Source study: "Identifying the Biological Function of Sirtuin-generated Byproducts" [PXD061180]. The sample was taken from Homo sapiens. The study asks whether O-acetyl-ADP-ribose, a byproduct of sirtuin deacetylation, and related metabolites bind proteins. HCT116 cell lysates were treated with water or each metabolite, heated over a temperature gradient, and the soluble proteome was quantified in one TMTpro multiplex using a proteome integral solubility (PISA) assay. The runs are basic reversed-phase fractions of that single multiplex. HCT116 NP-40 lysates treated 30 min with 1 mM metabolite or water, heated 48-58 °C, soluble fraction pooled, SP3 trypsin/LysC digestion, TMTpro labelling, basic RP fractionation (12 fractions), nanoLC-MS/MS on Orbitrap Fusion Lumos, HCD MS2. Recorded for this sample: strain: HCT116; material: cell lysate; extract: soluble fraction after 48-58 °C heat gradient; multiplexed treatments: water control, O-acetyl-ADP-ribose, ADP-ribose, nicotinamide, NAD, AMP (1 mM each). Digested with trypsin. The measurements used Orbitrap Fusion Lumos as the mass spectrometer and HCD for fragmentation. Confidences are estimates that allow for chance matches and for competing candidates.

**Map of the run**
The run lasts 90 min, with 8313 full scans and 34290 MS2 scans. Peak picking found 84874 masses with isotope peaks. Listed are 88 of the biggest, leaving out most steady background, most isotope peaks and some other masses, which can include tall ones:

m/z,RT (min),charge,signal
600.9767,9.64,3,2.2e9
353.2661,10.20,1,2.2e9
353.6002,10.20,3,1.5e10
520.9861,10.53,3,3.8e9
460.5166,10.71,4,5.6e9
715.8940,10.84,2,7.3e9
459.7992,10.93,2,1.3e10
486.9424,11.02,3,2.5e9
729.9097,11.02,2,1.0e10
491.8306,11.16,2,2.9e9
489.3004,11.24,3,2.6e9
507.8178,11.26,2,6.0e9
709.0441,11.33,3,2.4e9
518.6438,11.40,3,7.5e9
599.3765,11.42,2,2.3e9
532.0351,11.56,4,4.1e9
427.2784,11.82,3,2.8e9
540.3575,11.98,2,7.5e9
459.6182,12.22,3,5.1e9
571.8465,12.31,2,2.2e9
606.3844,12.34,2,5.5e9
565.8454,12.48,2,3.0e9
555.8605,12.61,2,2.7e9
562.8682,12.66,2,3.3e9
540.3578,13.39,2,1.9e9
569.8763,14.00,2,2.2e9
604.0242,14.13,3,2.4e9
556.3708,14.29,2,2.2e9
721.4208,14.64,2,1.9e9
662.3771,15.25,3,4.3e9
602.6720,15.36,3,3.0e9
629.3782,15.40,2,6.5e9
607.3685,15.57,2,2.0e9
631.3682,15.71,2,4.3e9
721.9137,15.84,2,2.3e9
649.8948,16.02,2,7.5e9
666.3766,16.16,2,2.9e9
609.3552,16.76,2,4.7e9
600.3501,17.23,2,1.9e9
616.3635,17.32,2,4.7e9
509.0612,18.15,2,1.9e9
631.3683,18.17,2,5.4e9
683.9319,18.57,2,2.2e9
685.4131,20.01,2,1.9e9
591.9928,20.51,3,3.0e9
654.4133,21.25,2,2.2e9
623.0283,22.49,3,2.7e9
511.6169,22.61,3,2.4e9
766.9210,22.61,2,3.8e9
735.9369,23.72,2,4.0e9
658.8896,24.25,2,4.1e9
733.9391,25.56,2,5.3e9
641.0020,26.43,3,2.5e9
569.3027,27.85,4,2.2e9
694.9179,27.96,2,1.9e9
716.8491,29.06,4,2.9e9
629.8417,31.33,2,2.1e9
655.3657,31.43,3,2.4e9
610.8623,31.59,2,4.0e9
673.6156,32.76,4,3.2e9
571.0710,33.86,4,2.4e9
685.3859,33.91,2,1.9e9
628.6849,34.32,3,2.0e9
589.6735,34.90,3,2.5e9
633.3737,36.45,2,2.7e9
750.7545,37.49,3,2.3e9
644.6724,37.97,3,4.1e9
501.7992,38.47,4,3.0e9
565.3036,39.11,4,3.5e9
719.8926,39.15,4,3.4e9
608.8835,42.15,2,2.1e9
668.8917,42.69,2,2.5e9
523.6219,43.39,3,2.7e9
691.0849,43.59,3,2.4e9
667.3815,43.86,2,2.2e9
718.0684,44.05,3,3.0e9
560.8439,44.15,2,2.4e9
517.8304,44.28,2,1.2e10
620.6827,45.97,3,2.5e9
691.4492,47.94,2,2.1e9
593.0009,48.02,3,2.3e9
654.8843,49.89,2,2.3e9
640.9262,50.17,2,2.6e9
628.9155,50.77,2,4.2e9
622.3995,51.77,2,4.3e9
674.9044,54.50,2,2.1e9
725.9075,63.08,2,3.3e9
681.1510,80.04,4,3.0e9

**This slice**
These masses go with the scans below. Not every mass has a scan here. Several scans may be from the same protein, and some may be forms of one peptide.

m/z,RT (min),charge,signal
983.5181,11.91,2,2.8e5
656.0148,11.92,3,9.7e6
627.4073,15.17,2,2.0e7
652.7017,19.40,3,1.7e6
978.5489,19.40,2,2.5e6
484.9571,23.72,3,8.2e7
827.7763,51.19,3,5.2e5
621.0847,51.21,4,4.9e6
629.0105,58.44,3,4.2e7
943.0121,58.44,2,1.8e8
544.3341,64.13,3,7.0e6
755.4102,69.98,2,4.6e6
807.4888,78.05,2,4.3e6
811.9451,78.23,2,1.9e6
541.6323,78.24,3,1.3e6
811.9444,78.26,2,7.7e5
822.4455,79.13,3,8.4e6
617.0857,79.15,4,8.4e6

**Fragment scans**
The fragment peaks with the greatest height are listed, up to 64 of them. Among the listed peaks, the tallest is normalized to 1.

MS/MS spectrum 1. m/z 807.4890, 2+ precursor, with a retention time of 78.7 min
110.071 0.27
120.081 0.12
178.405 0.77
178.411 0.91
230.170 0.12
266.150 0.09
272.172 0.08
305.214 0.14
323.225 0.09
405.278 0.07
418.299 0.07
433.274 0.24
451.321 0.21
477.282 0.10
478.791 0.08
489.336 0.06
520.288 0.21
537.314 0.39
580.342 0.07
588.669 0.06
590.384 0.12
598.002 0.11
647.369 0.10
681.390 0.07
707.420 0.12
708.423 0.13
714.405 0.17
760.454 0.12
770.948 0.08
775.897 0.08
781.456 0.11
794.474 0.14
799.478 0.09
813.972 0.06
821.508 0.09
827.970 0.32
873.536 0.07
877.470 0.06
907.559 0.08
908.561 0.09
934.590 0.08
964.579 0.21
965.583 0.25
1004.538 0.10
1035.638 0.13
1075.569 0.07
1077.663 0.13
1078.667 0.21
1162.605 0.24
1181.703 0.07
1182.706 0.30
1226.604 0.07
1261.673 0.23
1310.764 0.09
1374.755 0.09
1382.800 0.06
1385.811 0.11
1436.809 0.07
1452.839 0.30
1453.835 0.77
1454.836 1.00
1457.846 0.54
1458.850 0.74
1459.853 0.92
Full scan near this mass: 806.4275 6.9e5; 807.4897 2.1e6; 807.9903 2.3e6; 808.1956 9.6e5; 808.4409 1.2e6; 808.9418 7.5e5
Fragment matches: 120.081: immonium F; 272.172: y2; 305.214: cleaved tag; 405.278: a1; 433.274: b1; 520.288: y5-NH3; 537.314: y5; 580.342: b2; 681.390: b3; 707.420: y7; 794.474: b4; 907.559: b5; 908.561: b5 iso1; 964.579: b6; 965.583: b6 iso1; 1077.663: b7; 1181.703: y11
Best hit: [TMTpro]-QFTLIGIPPAPR
Confidence: high

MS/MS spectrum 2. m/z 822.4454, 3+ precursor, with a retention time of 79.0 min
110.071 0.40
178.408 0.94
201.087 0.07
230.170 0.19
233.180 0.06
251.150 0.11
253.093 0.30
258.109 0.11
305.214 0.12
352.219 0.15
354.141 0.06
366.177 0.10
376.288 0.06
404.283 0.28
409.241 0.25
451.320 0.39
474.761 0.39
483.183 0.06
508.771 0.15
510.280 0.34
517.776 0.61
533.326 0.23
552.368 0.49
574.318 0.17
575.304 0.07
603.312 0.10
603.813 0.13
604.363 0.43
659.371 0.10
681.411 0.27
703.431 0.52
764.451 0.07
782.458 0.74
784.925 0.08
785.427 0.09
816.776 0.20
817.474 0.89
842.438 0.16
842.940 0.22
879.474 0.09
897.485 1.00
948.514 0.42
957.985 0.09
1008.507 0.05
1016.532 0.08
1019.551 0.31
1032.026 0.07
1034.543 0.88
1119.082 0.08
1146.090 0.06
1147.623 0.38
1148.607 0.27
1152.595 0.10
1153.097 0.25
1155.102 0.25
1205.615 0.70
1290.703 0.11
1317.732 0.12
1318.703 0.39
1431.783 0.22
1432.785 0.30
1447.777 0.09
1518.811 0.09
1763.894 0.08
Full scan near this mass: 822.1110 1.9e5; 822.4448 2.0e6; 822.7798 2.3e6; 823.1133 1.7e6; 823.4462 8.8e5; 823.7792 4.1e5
Fragment matches: 110.071: immonium H; 201.087: int(EA); 251.150: int(IH); 253.093: int(HD); 258.109: int(AEG); 305.214: cleaved tag; 354.141: int(HDT); 366.177: int(IHD); 376.288: a1; 404.283: b1; 451.320: y1; 483.183: int(HDTE); 508.771: y6-H2O²⁺; 517.776: y6²⁺; 533.326: b2; 552.368: y2; 574.318: y7²⁺; 604.363: b3; 659.371: y9²⁺; 681.411: y3; 703.431: b4; 764.451: y4-H2O; 782.458: y4; 784.925: b12²⁺; 785.427: b12²⁺ iso1; 816.776: prec-NH3³⁺; 817.474: b5; 842.438: b13²⁺; 842.940: b13²⁺ iso1; 879.474: y5-H2O; 897.485: y5; 948.514: b6; 1016.532: y6-H2O; 1019.551: b7; 1034.543: y6; 1147.623: y7; 1205.615: b9; 1290.703: a10; 1317.732: y9; 1318.703: b10; 1431.783: b11; 1432.785: b11 iso1
Best hit: [TMTpro]-VEAVNMAEGIIHDTETK[TMTpro]
Confidence: high

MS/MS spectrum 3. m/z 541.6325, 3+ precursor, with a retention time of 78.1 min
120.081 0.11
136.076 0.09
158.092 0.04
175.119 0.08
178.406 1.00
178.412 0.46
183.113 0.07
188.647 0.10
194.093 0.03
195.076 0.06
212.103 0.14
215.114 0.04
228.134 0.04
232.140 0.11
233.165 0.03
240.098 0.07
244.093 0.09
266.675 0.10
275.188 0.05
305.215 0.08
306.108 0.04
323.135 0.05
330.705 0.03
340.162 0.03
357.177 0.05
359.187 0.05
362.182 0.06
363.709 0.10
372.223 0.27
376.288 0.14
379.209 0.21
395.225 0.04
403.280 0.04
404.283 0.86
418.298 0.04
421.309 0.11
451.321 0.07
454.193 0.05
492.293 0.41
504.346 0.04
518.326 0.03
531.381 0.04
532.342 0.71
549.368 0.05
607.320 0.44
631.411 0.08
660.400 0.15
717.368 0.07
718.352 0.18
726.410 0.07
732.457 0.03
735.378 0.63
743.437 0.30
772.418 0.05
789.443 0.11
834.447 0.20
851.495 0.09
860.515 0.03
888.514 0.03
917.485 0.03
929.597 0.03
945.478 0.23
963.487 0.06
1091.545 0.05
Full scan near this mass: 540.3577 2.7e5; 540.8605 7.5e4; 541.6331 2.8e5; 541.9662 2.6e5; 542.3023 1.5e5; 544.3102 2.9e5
Fragment matches: 120.081: immonium F; 158.092: y1-NH3; 175.119: y1; 215.114: y2-NH3; 228.134: int(VQ); 232.140: y2; 244.093: int(QD); 305.215: cleaved tag; 357.177: int(QT[Formyl]V); 359.187: y6-H2O²⁺; 362.182: y3-NH3; 376.288: a1; 379.209: y3; 404.283: b1; 492.293: y4; 504.346: a2; 532.342: b2; 607.320: y5; 660.400: b3; 717.368: y6-H2O; 718.352: y6-NH3; 735.378: y6; 772.418: b4-NH3; 789.443: b4; 834.447: y7; 860.515: a5; 888.514: b5; 945.478: y8-H2O; 963.487: y8; 1091.545: y9
Best hit: [TMTpro]-VQQT[Formyl]VQDLFGR
Confidence: fairly high

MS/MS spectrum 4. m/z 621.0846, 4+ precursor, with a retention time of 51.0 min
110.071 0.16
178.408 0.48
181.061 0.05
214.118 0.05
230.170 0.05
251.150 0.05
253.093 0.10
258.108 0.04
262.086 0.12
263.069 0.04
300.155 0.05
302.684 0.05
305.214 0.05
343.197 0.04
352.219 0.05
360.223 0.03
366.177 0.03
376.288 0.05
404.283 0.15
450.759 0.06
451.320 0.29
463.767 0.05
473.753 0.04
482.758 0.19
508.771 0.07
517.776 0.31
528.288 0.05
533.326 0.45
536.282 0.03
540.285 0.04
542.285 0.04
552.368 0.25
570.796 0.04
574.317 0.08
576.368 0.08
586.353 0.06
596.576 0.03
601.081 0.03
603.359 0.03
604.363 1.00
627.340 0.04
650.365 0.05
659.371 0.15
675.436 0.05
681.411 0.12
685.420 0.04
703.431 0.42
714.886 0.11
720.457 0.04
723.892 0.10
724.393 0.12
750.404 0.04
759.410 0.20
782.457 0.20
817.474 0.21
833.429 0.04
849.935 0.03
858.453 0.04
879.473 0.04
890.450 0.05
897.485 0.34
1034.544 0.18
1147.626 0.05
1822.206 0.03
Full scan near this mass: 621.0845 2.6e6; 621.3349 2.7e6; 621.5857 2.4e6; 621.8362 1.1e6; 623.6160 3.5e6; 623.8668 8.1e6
Compared with scan 2, the neutral mass is about 15.99 Da heavier. The peaks in common include scan 2's y3, y4, y5, y6, y6²⁺, y7, y7²⁺ and y9²⁺.
Fragment matches: 110.071: immonium H; 214.118: int(VN); 251.150: int(IH); 253.093: int(HD); 258.108: int(AEG); 262.086: int(NM[Oxidation]); 300.155: int(EAV); 305.214: cleaved tag; 366.177: int(IHD); 376.288: a1; 404.283: b1; 451.320: y1; 508.771: y6-H2O²⁺; 517.776: y6²⁺; 533.326: b2; 552.368: y2; 574.317: y7²⁺; 576.368: a3; 586.353: b3-H2O; 604.363: b3; 650.365: y9-H2O²⁺; 659.371: y9²⁺; 675.436: a4; 681.411: y3; 685.420: b4-H2O; 703.431: b4; 714.886: y10-H2O²⁺; 723.892: y10²⁺; 724.393: y10²⁺ iso1; 750.404: y11-H2O²⁺; 759.410: y11²⁺; 782.457: y4; 817.474: b5; 879.473: y5-H2O; 897.485: y5; 1034.544: y6; 1147.626: y7
Best hit: [TMTpro]-VEAVNM[Oxidation]AEGIIHDTETK[TMTpro]
Confidence: high

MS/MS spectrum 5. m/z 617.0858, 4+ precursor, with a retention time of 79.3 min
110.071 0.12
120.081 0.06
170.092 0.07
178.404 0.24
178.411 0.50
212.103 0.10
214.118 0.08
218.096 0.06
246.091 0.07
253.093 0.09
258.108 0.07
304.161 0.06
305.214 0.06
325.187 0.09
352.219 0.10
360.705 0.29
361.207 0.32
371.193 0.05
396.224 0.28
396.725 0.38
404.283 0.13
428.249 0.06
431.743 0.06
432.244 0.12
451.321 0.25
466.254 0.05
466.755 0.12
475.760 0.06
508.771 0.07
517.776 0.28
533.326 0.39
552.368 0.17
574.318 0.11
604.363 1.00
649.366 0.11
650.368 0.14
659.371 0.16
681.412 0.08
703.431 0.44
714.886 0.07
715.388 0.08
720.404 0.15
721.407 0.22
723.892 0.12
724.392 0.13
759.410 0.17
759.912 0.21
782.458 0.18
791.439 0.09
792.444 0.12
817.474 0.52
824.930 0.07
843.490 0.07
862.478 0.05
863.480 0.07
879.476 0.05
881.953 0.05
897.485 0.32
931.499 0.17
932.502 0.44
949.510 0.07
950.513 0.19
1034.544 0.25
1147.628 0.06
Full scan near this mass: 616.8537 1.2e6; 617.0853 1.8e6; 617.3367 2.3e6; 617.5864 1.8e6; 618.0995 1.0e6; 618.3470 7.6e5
Same neutral mass as scan 2, in a different charge state and at about the same time. Shared peaks include scan 2's y3, y4, y5, y6, y6²⁺, y7, y7²⁺ and y9²⁺.
Fragment matches: 110.071: immonium H; 214.118: int(VN); 218.096: int(NM-CO); 246.091: int(NM); 253.093: int(HD); 258.108: int(AEG); 305.214: cleaved tag; 371.193: int(AEGI); 404.283: b1; 451.321: y1; 508.771: y6-H2O²⁺; 517.776: y6²⁺; 533.326: b2; 552.368: y2; 574.318: y7²⁺; 604.363: b3; 650.368: y9-H2O²⁺; 659.371: y9²⁺; 681.412: y3; 703.431: b4; 714.886: y10-H2O²⁺; 715.388: y10-H2O²⁺ iso1; 723.892: y10²⁺; 724.392: y10²⁺ iso1; 759.410: y11²⁺; 759.912: y11²⁺ iso1; 782.458: y4; 817.474: b5; 824.930: y12²⁺; 879.476: y5-H2O; 881.953: y13²⁺; 897.485: y5; 1034.544: y6; 1147.628: y7
Best hit: [TMTpro]-VEAVNMAEGIIHDTETK[TMTpro]
Confidence: high

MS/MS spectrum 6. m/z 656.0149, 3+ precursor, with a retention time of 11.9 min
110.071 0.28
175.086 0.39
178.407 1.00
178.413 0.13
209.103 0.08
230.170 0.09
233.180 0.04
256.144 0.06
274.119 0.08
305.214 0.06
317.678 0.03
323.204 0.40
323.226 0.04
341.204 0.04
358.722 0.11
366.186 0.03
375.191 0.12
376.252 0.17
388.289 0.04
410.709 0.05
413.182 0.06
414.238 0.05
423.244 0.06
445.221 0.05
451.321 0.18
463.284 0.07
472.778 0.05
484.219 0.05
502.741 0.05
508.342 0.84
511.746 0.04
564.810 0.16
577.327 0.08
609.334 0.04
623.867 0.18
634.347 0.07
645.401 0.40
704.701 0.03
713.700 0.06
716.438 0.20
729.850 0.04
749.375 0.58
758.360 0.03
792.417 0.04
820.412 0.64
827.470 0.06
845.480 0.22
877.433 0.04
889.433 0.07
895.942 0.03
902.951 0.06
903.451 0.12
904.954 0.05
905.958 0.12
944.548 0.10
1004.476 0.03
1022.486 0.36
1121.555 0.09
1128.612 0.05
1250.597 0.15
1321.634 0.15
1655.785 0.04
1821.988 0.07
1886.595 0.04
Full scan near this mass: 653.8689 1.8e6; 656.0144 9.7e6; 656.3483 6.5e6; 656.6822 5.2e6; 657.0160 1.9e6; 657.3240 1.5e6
Fragment matches: 110.071: immonium H; 209.103: int(AH); 274.119: int(AW[Oxidation]); 305.214: cleaved tag; 323.204: y3²⁺; 358.722: y4²⁺; 376.252: b1; 414.238: y5-H2O²⁺; 423.244: y5²⁺; 451.321: y1; 463.284: b2; 472.778: y6²⁺; 508.342: y2; 564.810: y7-H2O²⁺; 577.327: b3; 609.334: y8²⁺; 634.347: b4; 645.401: y3; 716.438: y4; 729.850: b11²⁺; 749.375: b5; 758.360: b12²⁺; 792.417: a6; 820.412: b6; 827.470: y5-H2O; 845.480: y5; 944.548: y6; 1004.476: b7-H2O; 1022.486: b7; 1121.555: b8; 1128.612: y7-H2O; 1250.597: b9; 1321.634: b10
Best hit: [TMTpro]-ASNGDAW[Oxidation]VEAHGK[TMTpro]
Confidence: fairly high

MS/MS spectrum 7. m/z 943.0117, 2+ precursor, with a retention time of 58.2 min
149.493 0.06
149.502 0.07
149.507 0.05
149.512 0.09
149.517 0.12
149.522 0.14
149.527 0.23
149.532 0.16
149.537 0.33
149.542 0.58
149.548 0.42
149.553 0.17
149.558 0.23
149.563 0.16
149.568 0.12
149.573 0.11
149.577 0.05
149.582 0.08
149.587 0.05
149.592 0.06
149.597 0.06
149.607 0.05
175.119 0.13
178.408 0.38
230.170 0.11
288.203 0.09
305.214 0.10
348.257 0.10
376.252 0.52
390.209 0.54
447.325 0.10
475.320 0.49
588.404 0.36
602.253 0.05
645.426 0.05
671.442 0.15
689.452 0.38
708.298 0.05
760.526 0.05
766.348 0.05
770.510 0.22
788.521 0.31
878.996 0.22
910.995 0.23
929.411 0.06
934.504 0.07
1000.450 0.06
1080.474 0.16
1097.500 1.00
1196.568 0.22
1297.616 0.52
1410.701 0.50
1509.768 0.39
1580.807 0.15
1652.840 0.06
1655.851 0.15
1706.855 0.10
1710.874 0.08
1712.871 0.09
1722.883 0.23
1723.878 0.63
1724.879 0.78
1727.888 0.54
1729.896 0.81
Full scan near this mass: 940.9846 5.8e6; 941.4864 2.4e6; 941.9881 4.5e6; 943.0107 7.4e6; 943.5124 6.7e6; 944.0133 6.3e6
Fragment matches: 175.119: y1; 305.214: cleaved tag; 348.257: a1; 376.252: b1; 390.209: y3; 447.325: a2; 475.320: b2; 588.404: b3; 602.253: y5-NH3; 671.442: b4-H2O; 689.452: b4; 708.298: int(PAYFND); 760.526: a5; 766.348: y6; 770.510: b5-H2O; 788.521: b5; 929.411: y7; 934.504: prec-NH3²⁺; 1000.450: y8; 1080.474: y9-NH3; 1097.500: y9; 1196.568: y10; 1297.616: y11; 1410.701: y12; 1509.768: y13
Best hit: [TMTpro]-AVITVPAYFNDSQR
Confidence: high

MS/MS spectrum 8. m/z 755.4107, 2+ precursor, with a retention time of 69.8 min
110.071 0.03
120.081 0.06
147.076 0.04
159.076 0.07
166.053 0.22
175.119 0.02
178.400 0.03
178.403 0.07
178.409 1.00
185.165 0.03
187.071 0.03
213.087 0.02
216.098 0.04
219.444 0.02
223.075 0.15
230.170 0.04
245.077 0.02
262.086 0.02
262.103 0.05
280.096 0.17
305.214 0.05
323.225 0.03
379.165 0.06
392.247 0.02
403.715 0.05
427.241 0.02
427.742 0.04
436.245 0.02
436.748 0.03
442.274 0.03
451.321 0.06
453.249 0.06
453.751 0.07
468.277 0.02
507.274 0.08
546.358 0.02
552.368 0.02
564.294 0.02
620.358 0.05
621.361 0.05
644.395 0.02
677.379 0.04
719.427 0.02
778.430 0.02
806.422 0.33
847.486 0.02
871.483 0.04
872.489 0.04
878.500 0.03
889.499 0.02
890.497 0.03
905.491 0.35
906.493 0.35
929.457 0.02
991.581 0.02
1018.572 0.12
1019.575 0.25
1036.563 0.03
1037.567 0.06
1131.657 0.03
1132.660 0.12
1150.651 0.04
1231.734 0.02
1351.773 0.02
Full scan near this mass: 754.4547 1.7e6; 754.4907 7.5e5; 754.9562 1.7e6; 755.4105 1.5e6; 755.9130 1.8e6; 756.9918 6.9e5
Fragment matches: 159.076: y2-CH4SO; 166.053: y1; 216.098: y3-CH4SO; 223.075: y2; 262.086: y3-H2O; 280.096: y3; 305.214: cleaved tag; 379.165: y4; 392.247: b1; 507.274: b2; 620.358: b3; 677.379: b4; 778.430: a5; 806.422: b5; 905.491: b6; 906.493: b6 iso1; 1018.572: b7; 1131.657: b8
Best hit: [TMTpro]-SDIGEVILVGGM[Oxidation]
Confidence: high

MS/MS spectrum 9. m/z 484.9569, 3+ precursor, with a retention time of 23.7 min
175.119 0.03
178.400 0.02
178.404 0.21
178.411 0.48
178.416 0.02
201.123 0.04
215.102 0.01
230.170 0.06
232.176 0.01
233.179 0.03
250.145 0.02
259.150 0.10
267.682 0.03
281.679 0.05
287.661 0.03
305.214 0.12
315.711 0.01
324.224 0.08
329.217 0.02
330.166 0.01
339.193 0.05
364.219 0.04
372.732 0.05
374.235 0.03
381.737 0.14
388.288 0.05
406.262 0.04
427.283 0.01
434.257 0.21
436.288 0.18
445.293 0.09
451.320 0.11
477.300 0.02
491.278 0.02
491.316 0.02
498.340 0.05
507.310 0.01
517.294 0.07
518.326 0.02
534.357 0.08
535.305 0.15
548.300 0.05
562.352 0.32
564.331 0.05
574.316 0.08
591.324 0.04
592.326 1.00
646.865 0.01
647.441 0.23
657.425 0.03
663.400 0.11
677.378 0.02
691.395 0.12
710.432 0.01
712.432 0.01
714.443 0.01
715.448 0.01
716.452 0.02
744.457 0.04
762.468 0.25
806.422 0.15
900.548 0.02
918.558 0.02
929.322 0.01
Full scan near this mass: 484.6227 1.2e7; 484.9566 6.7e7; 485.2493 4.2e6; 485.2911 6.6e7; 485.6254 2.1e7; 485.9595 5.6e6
Fragment matches: 215.102: int(VD); 267.682: y2²⁺; 305.214: cleaved tag; 315.711: y3-NH3²⁺; 324.224: y3²⁺; 372.732: y4-H2O²⁺; 381.737: y4²⁺; 406.262: a1; 434.257: b1; 451.320: y1; 507.310: a2; 517.294: b2-H2O; 534.357: y2; 535.305: b2; 564.331: a3; 574.316: b3-H2O; 592.326: b3; 647.441: y3; 663.400: a4; 691.395: b4; 744.457: y4-H2O; 762.468: y4; 806.422: b5; 900.548: y6-H2O; 918.558: y6
Best hit: [TMTpro]-ETGVDLT[Dehydrated]K[TMTpro]
Confidence: fairly high

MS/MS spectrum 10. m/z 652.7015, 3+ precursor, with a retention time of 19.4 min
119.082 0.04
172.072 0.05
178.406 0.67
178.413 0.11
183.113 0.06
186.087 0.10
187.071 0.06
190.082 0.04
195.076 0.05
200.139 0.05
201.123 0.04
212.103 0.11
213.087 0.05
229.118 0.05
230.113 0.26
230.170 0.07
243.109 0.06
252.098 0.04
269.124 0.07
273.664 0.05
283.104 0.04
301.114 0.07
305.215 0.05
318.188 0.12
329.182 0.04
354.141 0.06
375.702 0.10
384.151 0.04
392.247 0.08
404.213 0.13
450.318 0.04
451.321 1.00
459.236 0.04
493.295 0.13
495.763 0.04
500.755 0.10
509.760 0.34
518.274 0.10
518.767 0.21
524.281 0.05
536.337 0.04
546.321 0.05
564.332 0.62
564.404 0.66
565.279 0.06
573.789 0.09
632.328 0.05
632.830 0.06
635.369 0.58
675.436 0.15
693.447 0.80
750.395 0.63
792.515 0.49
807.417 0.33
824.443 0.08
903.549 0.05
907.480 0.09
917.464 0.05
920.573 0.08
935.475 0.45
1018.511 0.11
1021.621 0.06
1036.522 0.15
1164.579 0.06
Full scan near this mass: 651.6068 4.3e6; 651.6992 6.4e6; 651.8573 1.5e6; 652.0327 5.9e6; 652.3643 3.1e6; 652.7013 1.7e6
Fragment matches: 186.087: int(GQ); 187.071: int(AD); 201.123: int(VE-CO); 212.103: int(QT-H2O); 229.118: int(VE); 230.113: int(QT); 301.114: int(DGQ); 305.215: cleaved tag; 329.182: int(TQV); 392.247: b1; 451.321: y1; 493.295: b2; 536.337: a3; 546.321: b3-H2O; 564.332: b3; 564.404: y2; 635.369: b4; 675.436: y3-H2O; 693.447: y3; 750.395: b5; 792.515: y4; 807.417: b6; 903.549: y5-NH3; 907.480: a7; 917.464: b7-H2O; 920.573: y5; 935.475: b7; 1018.511: b8-H2O; 1021.621: y6; 1036.522: b8; 1164.579: b9
Best hit: [TMTpro]-STAADGQTQVEIK[TMTpro]
Confidence: high

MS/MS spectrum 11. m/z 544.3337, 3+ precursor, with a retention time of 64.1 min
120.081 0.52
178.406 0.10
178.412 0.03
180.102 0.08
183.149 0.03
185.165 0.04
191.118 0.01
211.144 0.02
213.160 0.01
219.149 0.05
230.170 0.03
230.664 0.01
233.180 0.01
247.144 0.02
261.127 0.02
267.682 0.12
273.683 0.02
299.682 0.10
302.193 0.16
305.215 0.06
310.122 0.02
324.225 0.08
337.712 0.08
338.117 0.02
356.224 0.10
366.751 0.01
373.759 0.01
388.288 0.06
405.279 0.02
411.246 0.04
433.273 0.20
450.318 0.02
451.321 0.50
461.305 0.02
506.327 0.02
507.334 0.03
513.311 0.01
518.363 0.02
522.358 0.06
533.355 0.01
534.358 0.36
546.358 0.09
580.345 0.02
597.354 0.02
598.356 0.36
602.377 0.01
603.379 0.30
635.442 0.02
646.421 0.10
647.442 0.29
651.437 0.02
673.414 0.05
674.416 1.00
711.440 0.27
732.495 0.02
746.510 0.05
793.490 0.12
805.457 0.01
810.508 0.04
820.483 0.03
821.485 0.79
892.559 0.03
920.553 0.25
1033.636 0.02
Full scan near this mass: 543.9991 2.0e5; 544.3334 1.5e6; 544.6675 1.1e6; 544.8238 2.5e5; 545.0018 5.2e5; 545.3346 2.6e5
Fragment matches: 120.081: immonium F; 185.165: int(VL-CO); 213.160: int(VL); 219.149: int(FV-CO); 247.144: int(FV); 261.127: int(LM[Oxidation]); 267.682: y2-CH4SO²⁺; 299.682: y2²⁺; 305.215: cleaved tag; 324.225: y3-CH4SO²⁺; 356.224: y3²⁺; 405.279: a1; 433.273: b1; 451.321: y1; 518.363: a2; 534.358: y2-CH4SO; 546.358: b2; 580.345: y2-H2O; 598.356: y2; 603.379: b3; 646.421: a4; 647.442: y3-CH4SO; 674.416: b4; 711.440: y3; 746.510: y4-CH4SO; 793.490: a5; 810.508: y4; 821.485: b5; 892.559: a6; 920.553: b6; 1033.636: b7
Best hit: [TMTpro]-QIGAFVLM[Oxidation]K[TMTpro]
Confidence: high

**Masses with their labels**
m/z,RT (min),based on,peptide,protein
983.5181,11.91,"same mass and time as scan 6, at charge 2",[TMTpro]-ASNGDAW[Oxidation]VEAHGK[TMTpro],HSPA9
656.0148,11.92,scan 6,[TMTpro]-ASNGDAW[Oxidation]VEAHGK[TMTpro],HSPA9
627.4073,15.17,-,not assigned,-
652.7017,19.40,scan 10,[TMTpro]-STAADGQTQVEIK[TMTpro],HSPA9
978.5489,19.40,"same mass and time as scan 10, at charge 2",[TMTpro]-STAADGQTQVEIK[TMTpro],HSPA9
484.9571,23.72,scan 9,[TMTpro]-ETGVDLT[Dehydrated]K[TMTpro],HSPA9
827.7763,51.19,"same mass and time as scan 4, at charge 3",[TMTpro]-VEAVNM[Oxidation]AEGIIHDTETK[TMTpro],HSPA9
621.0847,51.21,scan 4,[TMTpro]-VEAVNM[Oxidation]AEGIIHDTETK[TMTpro],HSPA9
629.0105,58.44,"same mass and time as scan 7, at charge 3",[TMTpro]-AVITVPAYFNDSQR,HSPA9 (or a close relative)
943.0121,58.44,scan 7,[TMTpro]-AVITVPAYFNDSQR,HSPA9 (or a close relative)
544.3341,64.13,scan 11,[TMTpro]-QIGAFVLM[Oxidation]K[TMTpro],HSPA9
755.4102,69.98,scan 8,[TMTpro]-SDIGEVILVGGM[Oxidation],HSPA9
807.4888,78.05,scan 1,[TMTpro]-QFTLIGIPPAPR,HSPA9
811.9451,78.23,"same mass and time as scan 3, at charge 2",[TMTpro]-VQQT[Formyl]VQDLFGR,HSPA9
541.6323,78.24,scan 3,[TMTpro]-VQQT[Formyl]VQDLFGR,HSPA9
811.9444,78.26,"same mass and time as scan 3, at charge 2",[TMTpro]-VQQT[Formyl]VQDLFGR,HSPA9
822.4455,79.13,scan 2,[TMTpro]-VEAVNMAEGIIHDTETK[TMTpro],HSPA9
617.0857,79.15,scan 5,[TMTpro]-VEAVNMAEGIIHDTETK[TMTpro],HSPA9

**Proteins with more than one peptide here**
- Scans 1, 2, 3, 4, 5, 6, 7, 8, 9, 10 and 11: 9 peptides of Stress-70 protein, mitochondrial (HSPA9, P38646). These scans cover residues 147-159, 165-173, 189-202, 293-300, 378-389, 395-405, 473-485, 502-513 and 579-595 of its 679 residues. 1 of the peptides could also come from a close relative.